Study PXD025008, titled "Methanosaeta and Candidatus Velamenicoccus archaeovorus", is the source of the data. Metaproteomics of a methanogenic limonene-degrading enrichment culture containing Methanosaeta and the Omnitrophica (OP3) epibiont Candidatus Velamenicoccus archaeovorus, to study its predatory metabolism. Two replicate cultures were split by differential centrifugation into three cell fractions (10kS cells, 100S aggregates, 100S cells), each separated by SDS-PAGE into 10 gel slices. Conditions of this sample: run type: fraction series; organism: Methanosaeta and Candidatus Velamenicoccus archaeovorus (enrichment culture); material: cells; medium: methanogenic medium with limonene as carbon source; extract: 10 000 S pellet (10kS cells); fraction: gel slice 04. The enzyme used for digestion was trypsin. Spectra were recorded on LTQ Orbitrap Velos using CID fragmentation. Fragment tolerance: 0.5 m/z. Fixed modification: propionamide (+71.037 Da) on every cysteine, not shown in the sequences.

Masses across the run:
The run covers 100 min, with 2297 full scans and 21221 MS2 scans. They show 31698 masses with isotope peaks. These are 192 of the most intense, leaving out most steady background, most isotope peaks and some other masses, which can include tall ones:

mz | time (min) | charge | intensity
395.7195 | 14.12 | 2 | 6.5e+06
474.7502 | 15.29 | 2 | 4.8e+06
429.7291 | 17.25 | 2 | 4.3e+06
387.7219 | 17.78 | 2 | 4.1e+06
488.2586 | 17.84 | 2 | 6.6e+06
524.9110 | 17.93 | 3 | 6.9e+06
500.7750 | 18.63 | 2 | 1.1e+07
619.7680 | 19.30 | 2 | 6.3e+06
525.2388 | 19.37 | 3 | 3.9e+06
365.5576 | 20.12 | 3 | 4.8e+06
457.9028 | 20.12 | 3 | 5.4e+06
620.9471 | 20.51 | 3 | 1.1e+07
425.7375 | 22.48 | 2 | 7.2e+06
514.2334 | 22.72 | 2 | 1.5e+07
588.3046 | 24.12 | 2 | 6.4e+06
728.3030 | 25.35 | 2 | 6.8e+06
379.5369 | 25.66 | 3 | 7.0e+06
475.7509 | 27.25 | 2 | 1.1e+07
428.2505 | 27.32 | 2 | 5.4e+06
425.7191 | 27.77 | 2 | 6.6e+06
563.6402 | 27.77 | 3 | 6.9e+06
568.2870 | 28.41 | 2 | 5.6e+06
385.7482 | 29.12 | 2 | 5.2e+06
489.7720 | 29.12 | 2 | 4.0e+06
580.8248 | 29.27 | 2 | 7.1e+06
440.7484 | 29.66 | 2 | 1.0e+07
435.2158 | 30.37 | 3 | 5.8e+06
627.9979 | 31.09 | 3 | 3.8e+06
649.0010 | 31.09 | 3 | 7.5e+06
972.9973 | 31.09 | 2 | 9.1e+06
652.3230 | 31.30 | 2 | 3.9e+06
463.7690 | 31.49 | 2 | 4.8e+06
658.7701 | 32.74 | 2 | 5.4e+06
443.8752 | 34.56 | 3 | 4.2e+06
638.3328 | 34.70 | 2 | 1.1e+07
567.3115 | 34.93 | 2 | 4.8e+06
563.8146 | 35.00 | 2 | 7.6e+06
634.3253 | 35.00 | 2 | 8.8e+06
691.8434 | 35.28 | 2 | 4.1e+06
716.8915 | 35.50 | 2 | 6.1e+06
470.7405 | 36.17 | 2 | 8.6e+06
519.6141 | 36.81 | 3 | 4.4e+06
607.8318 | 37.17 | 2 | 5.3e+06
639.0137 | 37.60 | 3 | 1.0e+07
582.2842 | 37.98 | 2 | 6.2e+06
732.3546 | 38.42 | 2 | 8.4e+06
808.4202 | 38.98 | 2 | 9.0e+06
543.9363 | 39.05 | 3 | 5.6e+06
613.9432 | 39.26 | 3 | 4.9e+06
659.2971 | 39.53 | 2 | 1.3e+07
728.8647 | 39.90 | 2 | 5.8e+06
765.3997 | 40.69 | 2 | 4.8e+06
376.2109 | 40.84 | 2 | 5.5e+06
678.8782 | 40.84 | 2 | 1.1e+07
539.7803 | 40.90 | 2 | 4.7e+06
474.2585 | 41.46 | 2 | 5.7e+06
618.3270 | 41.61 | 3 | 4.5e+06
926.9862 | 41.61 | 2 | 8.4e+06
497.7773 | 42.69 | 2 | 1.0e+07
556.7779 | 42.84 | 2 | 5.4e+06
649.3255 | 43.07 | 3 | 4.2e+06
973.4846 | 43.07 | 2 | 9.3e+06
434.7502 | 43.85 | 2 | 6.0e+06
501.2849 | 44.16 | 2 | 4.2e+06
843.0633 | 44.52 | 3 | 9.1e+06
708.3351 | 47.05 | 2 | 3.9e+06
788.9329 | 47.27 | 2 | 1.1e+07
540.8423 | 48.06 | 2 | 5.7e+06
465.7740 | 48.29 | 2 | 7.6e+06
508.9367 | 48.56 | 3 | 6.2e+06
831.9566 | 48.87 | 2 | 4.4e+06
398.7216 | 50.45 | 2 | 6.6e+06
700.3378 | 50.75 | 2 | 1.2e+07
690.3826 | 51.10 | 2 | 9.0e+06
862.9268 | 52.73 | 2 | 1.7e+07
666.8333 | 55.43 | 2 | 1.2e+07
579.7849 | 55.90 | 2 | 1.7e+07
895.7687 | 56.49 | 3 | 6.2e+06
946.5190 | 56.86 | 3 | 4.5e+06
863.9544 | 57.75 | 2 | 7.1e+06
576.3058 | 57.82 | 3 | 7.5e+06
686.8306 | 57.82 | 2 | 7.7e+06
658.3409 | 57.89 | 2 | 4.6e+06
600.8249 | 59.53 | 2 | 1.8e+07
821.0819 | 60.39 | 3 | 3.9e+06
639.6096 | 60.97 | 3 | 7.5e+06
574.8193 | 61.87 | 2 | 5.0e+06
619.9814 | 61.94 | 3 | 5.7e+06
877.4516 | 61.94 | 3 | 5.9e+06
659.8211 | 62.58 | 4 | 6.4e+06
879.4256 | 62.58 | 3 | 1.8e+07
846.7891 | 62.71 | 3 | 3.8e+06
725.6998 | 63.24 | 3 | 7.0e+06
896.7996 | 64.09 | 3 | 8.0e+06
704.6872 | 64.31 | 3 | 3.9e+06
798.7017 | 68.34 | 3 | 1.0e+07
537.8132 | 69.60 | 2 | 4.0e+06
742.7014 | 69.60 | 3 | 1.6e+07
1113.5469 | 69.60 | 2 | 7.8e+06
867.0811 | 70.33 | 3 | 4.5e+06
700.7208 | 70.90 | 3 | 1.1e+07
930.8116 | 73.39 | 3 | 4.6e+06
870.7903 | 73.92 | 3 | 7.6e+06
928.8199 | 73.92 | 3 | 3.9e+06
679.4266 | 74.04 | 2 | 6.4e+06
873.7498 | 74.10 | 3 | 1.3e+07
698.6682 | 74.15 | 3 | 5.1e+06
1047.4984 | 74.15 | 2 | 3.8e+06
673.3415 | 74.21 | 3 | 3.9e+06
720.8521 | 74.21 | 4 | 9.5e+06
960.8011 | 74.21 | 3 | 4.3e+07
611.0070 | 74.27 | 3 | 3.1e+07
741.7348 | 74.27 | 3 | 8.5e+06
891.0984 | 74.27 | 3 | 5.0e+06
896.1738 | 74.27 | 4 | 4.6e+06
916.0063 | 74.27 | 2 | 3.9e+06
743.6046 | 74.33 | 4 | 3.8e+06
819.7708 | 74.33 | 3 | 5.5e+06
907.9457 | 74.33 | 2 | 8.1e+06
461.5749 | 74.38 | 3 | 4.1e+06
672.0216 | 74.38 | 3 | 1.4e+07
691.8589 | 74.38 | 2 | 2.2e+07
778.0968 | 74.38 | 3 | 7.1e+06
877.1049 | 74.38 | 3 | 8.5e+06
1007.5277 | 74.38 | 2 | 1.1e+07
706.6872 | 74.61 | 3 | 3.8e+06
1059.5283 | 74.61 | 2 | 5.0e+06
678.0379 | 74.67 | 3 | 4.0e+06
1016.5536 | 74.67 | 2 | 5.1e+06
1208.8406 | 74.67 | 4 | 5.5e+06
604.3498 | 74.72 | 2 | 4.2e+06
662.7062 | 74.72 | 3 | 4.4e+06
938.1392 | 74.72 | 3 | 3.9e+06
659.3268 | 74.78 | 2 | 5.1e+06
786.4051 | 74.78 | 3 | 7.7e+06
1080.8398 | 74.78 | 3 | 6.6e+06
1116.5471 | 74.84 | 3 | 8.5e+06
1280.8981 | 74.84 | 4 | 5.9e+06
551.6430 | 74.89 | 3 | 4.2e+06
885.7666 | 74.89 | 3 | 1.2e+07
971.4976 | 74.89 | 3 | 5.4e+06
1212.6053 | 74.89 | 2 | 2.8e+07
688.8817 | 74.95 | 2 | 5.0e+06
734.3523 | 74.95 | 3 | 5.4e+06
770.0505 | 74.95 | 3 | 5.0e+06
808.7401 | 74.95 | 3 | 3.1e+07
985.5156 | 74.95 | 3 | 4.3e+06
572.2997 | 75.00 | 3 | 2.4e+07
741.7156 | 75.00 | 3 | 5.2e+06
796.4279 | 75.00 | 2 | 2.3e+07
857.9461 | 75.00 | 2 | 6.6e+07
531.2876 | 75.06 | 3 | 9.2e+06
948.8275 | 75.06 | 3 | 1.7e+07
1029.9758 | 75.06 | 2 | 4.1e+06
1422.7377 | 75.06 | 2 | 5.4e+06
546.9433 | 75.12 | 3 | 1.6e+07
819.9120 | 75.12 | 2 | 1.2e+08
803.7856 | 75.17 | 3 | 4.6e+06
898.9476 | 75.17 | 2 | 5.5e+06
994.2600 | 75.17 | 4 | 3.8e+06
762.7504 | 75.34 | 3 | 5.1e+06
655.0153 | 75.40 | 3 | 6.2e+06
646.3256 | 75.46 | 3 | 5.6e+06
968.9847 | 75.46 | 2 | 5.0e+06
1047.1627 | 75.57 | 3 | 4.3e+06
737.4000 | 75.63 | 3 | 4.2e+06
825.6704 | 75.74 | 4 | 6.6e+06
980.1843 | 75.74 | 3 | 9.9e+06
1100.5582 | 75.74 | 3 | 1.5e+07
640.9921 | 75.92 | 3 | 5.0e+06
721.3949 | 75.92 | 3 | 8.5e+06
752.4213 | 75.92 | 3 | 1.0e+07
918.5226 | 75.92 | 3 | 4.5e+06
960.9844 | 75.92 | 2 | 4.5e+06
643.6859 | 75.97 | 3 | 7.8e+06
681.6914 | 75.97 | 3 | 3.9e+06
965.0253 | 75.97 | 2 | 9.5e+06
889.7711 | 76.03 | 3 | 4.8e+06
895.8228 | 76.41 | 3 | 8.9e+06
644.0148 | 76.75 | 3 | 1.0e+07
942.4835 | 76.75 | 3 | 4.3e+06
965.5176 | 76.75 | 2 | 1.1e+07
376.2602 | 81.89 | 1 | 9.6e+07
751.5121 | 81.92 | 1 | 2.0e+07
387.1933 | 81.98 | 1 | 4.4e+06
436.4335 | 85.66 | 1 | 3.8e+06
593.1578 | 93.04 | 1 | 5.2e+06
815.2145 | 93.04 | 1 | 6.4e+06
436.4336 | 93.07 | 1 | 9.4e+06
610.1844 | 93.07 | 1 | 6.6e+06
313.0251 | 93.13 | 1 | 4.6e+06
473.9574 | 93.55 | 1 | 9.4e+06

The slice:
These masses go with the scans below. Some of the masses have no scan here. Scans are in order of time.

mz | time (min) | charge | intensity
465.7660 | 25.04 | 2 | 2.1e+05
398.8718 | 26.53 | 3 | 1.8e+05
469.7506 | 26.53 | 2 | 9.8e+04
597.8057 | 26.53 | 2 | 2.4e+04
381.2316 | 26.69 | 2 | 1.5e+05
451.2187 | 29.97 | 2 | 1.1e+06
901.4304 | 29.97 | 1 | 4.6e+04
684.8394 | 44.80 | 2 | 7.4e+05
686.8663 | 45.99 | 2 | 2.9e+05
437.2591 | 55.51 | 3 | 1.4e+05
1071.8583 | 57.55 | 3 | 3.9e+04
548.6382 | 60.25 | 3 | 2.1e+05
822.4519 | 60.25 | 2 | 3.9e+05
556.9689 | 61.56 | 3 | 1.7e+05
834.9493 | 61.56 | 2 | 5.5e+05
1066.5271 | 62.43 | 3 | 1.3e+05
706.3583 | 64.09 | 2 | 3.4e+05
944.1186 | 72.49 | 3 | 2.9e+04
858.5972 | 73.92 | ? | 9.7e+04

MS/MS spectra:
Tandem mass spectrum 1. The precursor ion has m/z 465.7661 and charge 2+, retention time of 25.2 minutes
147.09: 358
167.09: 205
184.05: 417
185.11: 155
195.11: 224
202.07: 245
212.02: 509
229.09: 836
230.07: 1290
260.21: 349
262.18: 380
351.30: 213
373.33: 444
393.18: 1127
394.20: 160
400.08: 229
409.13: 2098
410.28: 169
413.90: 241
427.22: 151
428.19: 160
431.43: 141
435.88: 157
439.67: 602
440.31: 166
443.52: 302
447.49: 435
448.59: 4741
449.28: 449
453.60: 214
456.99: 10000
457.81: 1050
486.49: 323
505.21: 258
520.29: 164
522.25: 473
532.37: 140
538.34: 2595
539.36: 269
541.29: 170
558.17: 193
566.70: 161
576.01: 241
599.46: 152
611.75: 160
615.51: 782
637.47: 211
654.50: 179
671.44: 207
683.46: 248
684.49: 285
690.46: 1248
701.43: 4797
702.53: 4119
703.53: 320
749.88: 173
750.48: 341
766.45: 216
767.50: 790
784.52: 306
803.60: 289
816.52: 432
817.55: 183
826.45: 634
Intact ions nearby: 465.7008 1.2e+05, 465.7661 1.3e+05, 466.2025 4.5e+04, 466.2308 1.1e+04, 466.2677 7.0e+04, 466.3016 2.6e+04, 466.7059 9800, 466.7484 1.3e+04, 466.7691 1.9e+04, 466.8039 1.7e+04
Interpretation: NNSEILIK (0.99)
Identified fragments: y1 at 147.09, b2-NH3 at 212.02, b2 at 229.09, y2 at 260.21, y3 at 373.33, y7^2 at 409.13, parent-H2O^2 at 456.99, y4 at 486.49, y5 at 615.51, b6 at 671.44, y6-H2O at 684.49, y6 at 702.53, y6+i at 703.53, b7-H2O at 766.45, b7-NH3 at 767.50, b7 at 784.52, y7 at 816.52, y7+i at 817.55

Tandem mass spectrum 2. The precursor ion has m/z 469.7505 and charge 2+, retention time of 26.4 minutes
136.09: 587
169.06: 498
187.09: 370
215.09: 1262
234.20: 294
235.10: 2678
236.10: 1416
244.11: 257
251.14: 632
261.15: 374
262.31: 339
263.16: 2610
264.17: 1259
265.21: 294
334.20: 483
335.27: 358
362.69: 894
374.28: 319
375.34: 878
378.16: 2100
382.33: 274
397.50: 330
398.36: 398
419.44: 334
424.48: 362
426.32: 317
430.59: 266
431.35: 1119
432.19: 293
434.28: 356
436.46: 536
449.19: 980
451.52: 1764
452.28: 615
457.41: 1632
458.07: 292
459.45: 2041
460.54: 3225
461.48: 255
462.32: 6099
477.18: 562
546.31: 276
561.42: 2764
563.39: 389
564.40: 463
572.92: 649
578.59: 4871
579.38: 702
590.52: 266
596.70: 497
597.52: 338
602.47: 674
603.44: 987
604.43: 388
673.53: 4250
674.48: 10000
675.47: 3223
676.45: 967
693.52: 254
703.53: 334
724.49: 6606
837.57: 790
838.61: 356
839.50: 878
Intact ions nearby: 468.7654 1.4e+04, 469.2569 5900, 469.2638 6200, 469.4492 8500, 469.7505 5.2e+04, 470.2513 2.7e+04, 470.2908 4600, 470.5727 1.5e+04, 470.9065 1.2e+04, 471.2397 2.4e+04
Interpretation: VDYVSTVR (0.98)
Identified fragments: immonium Y at 136.09, a2 at 187.09, b2 at 215.09, y6^2 at 362.69, y3 at 375.34, b3 at 378.16, parent-H2O^2 at 460.54, y4 at 462.32, b5-H2O at 546.31, y5 at 561.42, b5 at 564.40, y6 at 724.49, y7 at 839.50

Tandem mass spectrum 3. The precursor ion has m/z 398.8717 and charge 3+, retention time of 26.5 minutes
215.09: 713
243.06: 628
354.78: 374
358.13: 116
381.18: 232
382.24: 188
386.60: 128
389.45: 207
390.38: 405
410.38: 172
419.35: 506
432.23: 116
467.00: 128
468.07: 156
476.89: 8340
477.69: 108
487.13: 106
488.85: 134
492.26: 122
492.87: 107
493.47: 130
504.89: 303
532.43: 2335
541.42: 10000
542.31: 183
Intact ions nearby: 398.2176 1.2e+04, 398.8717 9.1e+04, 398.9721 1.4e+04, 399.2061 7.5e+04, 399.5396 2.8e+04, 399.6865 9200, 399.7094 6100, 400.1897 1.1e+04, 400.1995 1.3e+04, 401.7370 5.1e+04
Interpretation: IEDEYLKER (0.99)
Identified fragments: a2 at 215.09, b2 at 243.06, y5^2 at 354.78, y6^2 at 419.35, y7^2 at 476.89, y8-H2O^2 at 532.43, y8^2 at 541.42

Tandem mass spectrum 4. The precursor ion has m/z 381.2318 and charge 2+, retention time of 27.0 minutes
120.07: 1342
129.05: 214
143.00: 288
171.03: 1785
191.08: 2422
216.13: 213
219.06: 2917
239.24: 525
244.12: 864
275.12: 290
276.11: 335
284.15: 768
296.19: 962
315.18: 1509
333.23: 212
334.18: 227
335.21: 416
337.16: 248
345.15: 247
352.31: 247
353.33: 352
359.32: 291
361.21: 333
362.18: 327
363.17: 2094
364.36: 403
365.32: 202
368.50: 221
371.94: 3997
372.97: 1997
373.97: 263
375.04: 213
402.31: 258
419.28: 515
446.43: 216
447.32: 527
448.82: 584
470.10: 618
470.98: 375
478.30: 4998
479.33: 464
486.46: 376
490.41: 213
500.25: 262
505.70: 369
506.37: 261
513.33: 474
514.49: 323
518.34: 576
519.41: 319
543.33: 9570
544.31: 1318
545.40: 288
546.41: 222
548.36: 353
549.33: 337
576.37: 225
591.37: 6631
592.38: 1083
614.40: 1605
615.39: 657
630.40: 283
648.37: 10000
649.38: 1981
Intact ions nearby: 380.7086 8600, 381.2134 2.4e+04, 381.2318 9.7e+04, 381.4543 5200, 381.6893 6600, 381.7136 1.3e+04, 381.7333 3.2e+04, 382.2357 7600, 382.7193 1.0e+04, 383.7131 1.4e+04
Interpretation: IGIYPAK (0.99)
Identified fragments: b2 at 171.03, b3 at 284.15, y5^2 at 296.19, y3 at 315.18, parent-H2O^2 at 371.94, b4 at 447.32, y4 at 478.30, y4+i at 479.33, y5 at 591.37, y5+i at 592.38, y6 at 648.37, y6+i at 649.38

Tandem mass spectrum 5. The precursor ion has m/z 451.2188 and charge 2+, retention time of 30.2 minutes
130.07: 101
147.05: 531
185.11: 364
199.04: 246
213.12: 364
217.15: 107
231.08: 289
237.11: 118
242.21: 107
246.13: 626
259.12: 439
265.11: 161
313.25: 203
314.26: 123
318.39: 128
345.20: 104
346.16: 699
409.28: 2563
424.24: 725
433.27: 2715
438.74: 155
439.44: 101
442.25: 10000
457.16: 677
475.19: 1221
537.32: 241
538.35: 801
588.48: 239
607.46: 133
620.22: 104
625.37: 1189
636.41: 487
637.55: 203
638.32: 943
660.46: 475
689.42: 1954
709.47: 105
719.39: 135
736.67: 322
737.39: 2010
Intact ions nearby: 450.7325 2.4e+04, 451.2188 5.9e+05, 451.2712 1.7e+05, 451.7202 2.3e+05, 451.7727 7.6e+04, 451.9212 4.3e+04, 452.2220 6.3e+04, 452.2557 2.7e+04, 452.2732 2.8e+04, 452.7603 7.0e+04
Interpretation: EFSEYVK (0.99)
Identified fragments: y1 at 147.05, y2 at 246.13, b2-H2O at 259.12, y5^2 at 313.25, b3-H2O at 346.16, y3 at 409.28, parent-H2O^2 at 442.25, b4-H2O at 475.19, y4 at 538.35, y5 at 625.37, b5-H2O at 638.32, b6-H2O at 737.39

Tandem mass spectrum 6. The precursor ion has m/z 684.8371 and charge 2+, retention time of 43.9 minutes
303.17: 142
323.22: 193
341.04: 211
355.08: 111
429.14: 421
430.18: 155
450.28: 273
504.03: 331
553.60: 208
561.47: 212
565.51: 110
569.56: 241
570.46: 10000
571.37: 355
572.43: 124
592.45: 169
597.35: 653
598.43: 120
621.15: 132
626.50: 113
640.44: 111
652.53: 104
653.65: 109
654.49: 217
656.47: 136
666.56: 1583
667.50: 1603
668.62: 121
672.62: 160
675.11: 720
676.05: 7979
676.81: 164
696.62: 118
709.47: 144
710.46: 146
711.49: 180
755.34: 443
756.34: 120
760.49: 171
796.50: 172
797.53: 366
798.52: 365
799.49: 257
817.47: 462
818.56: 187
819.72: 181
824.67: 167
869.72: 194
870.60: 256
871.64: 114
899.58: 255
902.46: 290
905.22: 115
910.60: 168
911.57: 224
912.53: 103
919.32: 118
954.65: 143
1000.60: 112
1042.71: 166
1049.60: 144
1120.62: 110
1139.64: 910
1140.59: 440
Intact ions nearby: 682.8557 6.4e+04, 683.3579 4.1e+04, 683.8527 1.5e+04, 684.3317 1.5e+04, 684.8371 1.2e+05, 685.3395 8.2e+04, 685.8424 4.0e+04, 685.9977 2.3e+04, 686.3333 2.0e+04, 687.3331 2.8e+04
Interpretation: QTPPQGYFFAGR (0.99)
Identified fragments: y4 at 450.28, y10^2 at 570.46, y5 at 597.35, y5+i at 598.43, parent-H2O^2 at 676.05, b7-NH3 at 755.34, b7-NH3+i at 756.34, y7 at 817.47, y7+i at 818.56, b8-NH3 at 902.46, y10 at 1139.64, y10+i at 1140.59

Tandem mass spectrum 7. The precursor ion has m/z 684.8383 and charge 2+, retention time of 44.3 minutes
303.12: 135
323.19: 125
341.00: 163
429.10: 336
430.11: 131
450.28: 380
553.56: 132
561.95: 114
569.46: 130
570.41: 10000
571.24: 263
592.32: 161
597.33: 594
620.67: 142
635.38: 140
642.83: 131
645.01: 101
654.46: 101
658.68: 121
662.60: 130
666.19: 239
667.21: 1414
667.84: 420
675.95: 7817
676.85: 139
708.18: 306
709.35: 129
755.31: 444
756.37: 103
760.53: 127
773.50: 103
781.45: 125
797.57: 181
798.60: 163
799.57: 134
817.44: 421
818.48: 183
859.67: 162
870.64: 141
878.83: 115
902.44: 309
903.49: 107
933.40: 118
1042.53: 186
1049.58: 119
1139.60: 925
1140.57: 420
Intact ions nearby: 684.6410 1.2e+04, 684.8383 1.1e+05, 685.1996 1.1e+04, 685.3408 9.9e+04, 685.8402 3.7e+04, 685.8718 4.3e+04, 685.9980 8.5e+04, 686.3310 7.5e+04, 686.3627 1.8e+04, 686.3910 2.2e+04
The same precursor as scan 6 and at about the same time. Recurring here: scan 6's y4, y5, y7, y10 and y10^2.
Interpretation: QTPPQGYFFAGR (0.99)
Identified fragments: y4 at 450.28, y10^2 at 570.41, y5 at 597.33, parent-H2O^2 at 675.95, b7-NH3 at 755.31, b7-NH3+i at 756.37, y7 at 817.44, y7+i at 818.48, b8-NH3 at 902.44, b8-NH3+i at 903.49, y10 at 1139.60, y10+i at 1140.57

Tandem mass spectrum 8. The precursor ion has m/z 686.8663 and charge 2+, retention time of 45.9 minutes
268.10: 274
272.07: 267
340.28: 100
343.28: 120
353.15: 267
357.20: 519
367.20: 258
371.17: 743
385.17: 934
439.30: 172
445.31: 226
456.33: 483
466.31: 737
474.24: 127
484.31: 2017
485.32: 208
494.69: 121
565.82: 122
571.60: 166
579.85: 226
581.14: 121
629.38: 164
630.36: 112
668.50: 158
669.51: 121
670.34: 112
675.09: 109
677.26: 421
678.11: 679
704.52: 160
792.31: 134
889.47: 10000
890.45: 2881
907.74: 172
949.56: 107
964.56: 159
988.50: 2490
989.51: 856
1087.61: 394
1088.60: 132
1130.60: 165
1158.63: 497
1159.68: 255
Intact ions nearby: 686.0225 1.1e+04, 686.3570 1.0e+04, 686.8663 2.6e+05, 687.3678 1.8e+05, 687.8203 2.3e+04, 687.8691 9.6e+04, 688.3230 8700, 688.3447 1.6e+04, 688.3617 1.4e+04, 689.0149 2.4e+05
Interpretation: ITAVVPYYGYAR (0.99)
Identified fragments: b3-H2O at 268.10, a4 at 357.20, b4-H2O at 367.20, b4 at 385.17, y7^2 at 445.31, a5 at 456.33, b5 at 484.31, b5+i at 485.32, y10^2 at 579.85, y5 at 629.38, parent-H2O^2 at 678.11, y7 at 889.47, y7+i at 890.45, b9 at 964.56, y8 at 988.50, y8+i at 989.51, y9 at 1087.61, y9+i at 1088.60, y10 at 1158.63, y10+i at 1159.68

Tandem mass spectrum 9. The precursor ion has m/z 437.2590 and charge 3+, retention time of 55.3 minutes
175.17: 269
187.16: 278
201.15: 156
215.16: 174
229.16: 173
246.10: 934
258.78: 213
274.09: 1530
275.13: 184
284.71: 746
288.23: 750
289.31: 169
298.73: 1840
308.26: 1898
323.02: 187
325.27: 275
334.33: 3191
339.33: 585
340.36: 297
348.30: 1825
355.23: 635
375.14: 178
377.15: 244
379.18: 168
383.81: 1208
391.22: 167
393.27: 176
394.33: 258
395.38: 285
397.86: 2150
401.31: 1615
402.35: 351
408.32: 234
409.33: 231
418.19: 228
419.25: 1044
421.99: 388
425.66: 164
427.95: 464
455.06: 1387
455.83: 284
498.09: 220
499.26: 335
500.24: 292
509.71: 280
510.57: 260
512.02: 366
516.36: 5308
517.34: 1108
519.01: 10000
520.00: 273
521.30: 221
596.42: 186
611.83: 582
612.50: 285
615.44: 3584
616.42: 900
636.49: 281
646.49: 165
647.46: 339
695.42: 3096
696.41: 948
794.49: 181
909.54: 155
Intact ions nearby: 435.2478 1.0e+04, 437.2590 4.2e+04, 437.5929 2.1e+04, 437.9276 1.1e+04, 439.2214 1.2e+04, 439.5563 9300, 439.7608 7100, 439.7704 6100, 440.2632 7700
Interpretation: SWKPPVVDLLR (0.99)
Identified fragments: y1 at 175.17, a2 at 246.10, y4^2 at 258.78, b2 at 274.09, y2 at 288.23, b5^2 at 298.73, y5^2 at 308.26, b6^2 at 348.30, b7^2 at 397.86, y3 at 401.31, y8^2 at 455.06, b9^2 at 512.02, y4 at 516.36, y4+i at 517.34, y9^2 at 519.01, y10^2 at 611.83, y5 at 615.44, y5+i at 616.42, b6 at 695.42, b6+i at 696.41, b7 at 794.49, b8 at 909.54

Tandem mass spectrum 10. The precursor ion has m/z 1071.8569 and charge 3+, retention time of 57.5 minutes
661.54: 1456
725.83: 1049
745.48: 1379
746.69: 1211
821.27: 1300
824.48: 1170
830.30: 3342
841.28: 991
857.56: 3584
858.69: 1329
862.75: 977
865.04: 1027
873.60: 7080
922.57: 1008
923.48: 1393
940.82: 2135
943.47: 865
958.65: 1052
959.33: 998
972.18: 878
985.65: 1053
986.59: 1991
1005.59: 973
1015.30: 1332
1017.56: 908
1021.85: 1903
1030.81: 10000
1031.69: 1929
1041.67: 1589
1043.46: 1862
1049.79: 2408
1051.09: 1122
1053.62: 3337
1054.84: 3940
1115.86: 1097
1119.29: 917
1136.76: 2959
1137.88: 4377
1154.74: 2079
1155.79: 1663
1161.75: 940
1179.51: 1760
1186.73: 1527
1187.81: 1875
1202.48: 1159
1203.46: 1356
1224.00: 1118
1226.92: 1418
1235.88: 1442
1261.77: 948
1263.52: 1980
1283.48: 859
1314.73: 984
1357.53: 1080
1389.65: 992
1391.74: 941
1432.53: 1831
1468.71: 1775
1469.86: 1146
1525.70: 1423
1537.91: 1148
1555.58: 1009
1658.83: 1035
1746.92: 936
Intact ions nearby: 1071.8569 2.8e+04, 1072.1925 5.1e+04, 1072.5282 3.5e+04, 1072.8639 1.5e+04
Interpretation: LYDGTM[Oxidation]GSVTIGGTVSPAGGNFEEPVTQATLK (0.90)
Identified fragments: y6 at 661.54, y16^2 at 830.30, b8 at 841.28, y8 at 857.56, y8+i at 858.69, b18^2 at 862.75, y17^2 at 873.60, b9-H2O at 922.57, y9 at 986.59, y21^2 at 1030.81, b10 at 1041.67, y10 at 1115.86, b11-H2O at 1136.76, y23^2 at 1137.88, b11 at 1154.74, b11+i at 1155.79, b24^2 at 1179.51, b28^2 at 1391.74, y16 at 1658.83

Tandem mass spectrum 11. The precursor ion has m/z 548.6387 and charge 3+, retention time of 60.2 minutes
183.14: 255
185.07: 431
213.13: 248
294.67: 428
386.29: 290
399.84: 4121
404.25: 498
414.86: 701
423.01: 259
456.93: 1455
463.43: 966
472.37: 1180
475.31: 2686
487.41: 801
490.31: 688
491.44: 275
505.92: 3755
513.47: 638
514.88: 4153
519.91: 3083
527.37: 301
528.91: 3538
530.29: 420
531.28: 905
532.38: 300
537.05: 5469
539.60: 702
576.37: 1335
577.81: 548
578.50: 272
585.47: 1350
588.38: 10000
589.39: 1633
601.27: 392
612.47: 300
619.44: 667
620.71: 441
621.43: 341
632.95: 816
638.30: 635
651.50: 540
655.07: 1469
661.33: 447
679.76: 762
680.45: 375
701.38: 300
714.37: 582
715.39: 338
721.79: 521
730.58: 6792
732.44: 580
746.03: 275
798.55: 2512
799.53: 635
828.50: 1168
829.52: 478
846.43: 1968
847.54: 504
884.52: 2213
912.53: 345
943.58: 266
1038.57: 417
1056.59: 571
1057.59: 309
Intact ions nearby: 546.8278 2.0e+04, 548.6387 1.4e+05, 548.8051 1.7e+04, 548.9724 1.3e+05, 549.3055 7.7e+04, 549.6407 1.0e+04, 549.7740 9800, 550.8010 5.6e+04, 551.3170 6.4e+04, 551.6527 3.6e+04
Interpretation: ALTGFEINPIIAEQK (0.99)
Identified fragments: b2 at 185.07, y3-H2O at 386.29, y7^2 at 399.84, y3 at 404.25, y8^2 at 456.93, b9-H2O^2 at 463.43, b9^2 or b5-H2O at 472.37, y4 at 475.31, b5 at 490.31, b5+i at 491.44, y9^2 at 513.47, b10-H2O^2 at 519.91, b10^2 at 528.91, b11-H2O^2 at 576.37, y10^2 at 577.81, b11^2 at 585.47, y5 at 588.38, y5+i at 589.39, b6-H2O at 601.27, b6 at 619.44, y11^2 at 651.50, y6 at 701.38, y13^2 at 730.58, b7 at 732.44, y7 at 798.55, y7+i at 799.53, b8-H2O at 828.50, b8-H2O+i at 829.52, b8 at 846.43, b8+i at 847.54, y8 at 912.53, b9 at 943.58, b10-H2O at 1038.57, b10 at 1056.59, b10+i at 1057.59

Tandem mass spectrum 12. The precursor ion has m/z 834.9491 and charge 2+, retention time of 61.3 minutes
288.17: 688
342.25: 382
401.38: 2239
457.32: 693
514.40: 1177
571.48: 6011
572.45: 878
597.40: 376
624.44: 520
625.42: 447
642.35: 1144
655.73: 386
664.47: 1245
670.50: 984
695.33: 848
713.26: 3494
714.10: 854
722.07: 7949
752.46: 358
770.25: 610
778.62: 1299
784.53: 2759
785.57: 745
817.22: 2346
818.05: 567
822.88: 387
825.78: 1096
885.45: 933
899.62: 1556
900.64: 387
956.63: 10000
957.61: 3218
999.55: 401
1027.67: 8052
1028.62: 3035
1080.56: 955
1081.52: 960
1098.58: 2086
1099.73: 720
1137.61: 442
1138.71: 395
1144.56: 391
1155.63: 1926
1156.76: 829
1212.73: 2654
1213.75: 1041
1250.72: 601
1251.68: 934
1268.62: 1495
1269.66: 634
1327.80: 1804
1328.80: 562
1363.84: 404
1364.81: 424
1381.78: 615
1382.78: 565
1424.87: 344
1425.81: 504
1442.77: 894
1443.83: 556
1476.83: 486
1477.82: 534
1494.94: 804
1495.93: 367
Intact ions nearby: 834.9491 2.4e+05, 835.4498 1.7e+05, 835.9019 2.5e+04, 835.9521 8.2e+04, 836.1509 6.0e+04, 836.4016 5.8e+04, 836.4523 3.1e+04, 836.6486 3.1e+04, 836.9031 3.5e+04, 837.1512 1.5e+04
Interpretation: LLDDGQAGDNVGLLLR (0.99)
Identified fragments: y2 at 288.17, b3 at 342.25, y3 at 401.38, b4 at 457.32, y4 or b5 at 514.40, y5 at 571.48, y5+i at 572.45, b6-H2O at 624.44, b6 at 642.35, y13^2 at 664.47, y6 at 670.50, b7-H2O at 695.33, b7 or y14-H2O^2 at 713.26, y14^2 at 722.07, b8-H2O at 752.46, y15^2 at 778.62, y7 at 784.53, y7+i at 785.57, parent-H2O^2 at 825.78, b9 at 885.45, y8 at 899.62, y8+i at 900.64, y9 at 956.63, y9+i at 957.61, b10 at 999.55, y10 at 1027.67, y10+i at 1028.62, b11-H2O at 1080.56, b11-NH3 at 1081.52, b11 at 1098.58, b11+i at 1099.73, b12 or y11 at 1155.63, y12 at 1212.73, y12+i at 1213.75, b13-H2O at 1250.72, b13-NH3 at 1251.68, b13 at 1268.62, b13+i at 1269.66, y13 at 1327.80, y13+i at 1328.80, b14-H2O at 1363.84, b14-NH3 at 1364.81, b14 at 1381.78, b14+i at 1382.78, y14-H2O at 1424.87, y14-NH3 at 1425.81, y14 at 1442.77, y14+i at 1443.83, b15-H2O at 1476.83, b15-NH3 at 1477.82, b15 at 1494.94, b15+i at 1495.93

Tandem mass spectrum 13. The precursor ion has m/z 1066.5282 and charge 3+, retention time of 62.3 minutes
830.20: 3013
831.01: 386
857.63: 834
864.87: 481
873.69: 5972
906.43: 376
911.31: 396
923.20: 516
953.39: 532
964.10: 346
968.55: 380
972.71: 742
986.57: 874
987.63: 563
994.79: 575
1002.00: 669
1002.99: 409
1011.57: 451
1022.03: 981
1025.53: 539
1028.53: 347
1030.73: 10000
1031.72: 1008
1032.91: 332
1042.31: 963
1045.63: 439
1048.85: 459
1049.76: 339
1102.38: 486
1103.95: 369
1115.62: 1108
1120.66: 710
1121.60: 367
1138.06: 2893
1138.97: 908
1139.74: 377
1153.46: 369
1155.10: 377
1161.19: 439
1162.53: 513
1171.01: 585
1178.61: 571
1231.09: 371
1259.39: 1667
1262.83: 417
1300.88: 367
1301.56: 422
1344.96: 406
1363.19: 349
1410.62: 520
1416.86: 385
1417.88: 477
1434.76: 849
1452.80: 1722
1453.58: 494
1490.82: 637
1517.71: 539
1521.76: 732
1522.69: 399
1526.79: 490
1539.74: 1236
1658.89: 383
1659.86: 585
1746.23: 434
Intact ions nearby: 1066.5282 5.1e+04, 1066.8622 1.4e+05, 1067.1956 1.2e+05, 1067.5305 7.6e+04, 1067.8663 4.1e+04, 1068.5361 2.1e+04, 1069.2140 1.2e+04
Relative to scan 10, this peptide measures about 15.99 Da lighter. The peaks in common include that scan's y8, y9, y10, y16, y16^2, y17^2, y21^2 and y23^2. Moved by the same mass: that scan's b10 to 1025.53.
Interpretation: LYDGTMGSVTIGGTVSPAGGNFEEPVTQATLK (0.90)
Identified fragments: y16^2 at 830.20, y8 at 857.63, y17^2 at 873.69, b9-H2O at 906.43, y18^2 at 923.20, y9 at 986.57, y9+i at 987.63, y20^2 at 1002.00, b10 at 1025.53, y21^2 at 1030.73, b22^2 at 1042.31, y10 at 1115.62, b11-H2O at 1120.66, b11-H2O+i at 1121.60, y23^2 at 1138.06, y26^2 at 1259.39, y11 at 1262.83, b15-H2O at 1434.76, b15 at 1452.80, y14 at 1490.82, b16-H2O at 1521.76, b16-H2O+i at 1522.69, b16 at 1539.74, y16 at 1658.89

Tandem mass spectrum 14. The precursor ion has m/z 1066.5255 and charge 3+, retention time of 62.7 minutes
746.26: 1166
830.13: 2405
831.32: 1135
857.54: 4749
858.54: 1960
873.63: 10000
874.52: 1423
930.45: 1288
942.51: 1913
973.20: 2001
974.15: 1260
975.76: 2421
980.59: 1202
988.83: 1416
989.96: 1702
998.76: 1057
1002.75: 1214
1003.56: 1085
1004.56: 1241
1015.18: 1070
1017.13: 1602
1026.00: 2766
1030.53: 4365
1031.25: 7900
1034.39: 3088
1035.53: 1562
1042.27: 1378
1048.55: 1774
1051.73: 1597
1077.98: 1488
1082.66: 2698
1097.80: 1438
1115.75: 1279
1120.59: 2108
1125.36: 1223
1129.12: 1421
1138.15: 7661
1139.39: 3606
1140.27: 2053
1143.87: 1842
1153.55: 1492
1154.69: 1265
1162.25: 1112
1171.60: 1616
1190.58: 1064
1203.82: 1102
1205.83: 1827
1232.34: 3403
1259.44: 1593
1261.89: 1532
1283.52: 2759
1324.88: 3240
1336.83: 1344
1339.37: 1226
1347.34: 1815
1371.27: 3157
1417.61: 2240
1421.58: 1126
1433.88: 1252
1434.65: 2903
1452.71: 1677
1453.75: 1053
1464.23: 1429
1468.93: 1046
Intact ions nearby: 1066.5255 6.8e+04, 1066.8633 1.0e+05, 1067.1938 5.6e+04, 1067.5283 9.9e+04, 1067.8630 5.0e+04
The same precursor as scan 13 and at about the same time. Shared peaks include scan 13's b15, b22^2, y8, y10, y16^2, y17^2, y21^2 and y26^2.
Interpretation: LYDGTMGSVTIGGTVSPAGGNFEEPVTQATLK (0.90)
Identified fragments: y16^2 at 830.13, y8 at 857.54, y8+i at 858.54, y17^2 at 873.63, y21^2 at 1030.53, b22^2 at 1042.27, y10 at 1115.75, b11-H2O at 1120.59, y26^2 at 1259.44, y27^2 at 1324.88, y13 at 1433.88, b15-H2O at 1434.65, b15 at 1452.71, b15+i at 1453.75

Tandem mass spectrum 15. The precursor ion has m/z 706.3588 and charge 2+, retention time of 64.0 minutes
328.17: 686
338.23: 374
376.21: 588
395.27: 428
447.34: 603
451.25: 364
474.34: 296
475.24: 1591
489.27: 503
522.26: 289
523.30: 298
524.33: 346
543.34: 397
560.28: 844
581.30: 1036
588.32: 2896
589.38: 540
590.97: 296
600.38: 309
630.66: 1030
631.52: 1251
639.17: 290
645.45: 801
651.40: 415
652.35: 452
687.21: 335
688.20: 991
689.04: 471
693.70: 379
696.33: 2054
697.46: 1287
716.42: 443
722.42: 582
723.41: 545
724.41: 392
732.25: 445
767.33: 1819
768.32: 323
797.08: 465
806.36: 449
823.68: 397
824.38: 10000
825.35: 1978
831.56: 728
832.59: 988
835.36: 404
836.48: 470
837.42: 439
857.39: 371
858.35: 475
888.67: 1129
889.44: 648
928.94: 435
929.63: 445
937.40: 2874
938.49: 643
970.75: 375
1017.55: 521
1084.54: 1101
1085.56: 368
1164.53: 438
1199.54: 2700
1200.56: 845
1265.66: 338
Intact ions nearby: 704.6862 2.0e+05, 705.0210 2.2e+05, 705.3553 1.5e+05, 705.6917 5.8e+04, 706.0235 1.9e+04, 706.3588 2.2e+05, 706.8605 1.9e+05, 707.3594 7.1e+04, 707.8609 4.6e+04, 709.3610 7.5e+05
Interpretation: VLDFLGADGEFTK (0.99)
Identified fragments: b3 at 328.17, y3 at 395.27, a4 at 447.34, b4 at 475.24, y4 at 524.33, a5 at 560.28, y5 at 581.30, b5 at 588.32, b5+i at 589.38, y11^2 at 600.38, b6 at 645.45, y6 at 696.33, b7 at 716.42, y7 at 767.33, y7+i at 768.32, y8-H2O at 806.36, y8 at 824.38, y8+i at 825.35, b8 at 831.56, y9 at 937.40, y9+i at 938.49, b10 at 1017.55, y10 at 1084.54, y10+i at 1085.56, b11 at 1164.53, y11 at 1199.54, y11+i at 1200.56, b12 at 1265.66

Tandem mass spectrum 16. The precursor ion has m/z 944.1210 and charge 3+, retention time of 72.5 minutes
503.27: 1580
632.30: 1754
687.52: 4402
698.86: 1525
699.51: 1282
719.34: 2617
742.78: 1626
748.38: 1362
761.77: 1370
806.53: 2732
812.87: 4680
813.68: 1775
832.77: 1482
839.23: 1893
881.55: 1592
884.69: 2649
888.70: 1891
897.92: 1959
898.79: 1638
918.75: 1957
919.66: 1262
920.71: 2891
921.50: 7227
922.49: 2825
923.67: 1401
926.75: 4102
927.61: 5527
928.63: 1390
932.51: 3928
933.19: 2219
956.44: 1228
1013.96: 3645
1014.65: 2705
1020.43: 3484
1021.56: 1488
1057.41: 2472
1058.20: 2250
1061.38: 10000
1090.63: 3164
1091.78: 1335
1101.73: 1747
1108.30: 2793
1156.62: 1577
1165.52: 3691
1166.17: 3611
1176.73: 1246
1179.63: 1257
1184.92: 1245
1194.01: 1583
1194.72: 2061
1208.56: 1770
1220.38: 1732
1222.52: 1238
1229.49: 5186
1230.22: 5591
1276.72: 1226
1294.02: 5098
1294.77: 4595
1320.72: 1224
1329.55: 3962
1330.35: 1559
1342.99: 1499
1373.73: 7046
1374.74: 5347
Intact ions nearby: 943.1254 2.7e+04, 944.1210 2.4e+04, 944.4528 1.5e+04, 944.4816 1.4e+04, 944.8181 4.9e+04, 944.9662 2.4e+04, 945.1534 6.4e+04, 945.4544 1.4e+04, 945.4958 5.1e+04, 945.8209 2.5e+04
Interpretation: unidentified

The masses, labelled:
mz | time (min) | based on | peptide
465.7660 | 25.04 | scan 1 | NNSEILIK
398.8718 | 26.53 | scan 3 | IEDEYLKER
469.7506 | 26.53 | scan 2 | VDYVSTVR
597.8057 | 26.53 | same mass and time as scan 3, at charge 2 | IEDEYLKER
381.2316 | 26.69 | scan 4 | IGIYPAK
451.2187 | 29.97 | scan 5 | EFSEYVK
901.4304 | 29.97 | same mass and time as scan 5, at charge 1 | EFSEYVK
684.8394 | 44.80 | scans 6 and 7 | QTPPQGYFFAGR
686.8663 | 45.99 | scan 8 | ITAVVPYYGYAR
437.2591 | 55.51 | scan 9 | SWKPPVVDLLR
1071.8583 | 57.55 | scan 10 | LYDGTM[Oxidation]GSVTIGGTVSPAGGNFEEPVTQATLK
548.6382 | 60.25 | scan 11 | ALTGFEINPIIAEQK
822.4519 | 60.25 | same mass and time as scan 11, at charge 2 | ALTGFEINPIIAEQK
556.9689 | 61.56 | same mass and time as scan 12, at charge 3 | LLDDGQAGDNVGLLLR
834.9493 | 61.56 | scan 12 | LLDDGQAGDNVGLLLR
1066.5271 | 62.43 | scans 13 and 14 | LYDGTMGSVTIGGTVSPAGGNFEEPVTQATLK
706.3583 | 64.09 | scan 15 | VLDFLGADGEFTK
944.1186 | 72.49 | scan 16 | unassigned
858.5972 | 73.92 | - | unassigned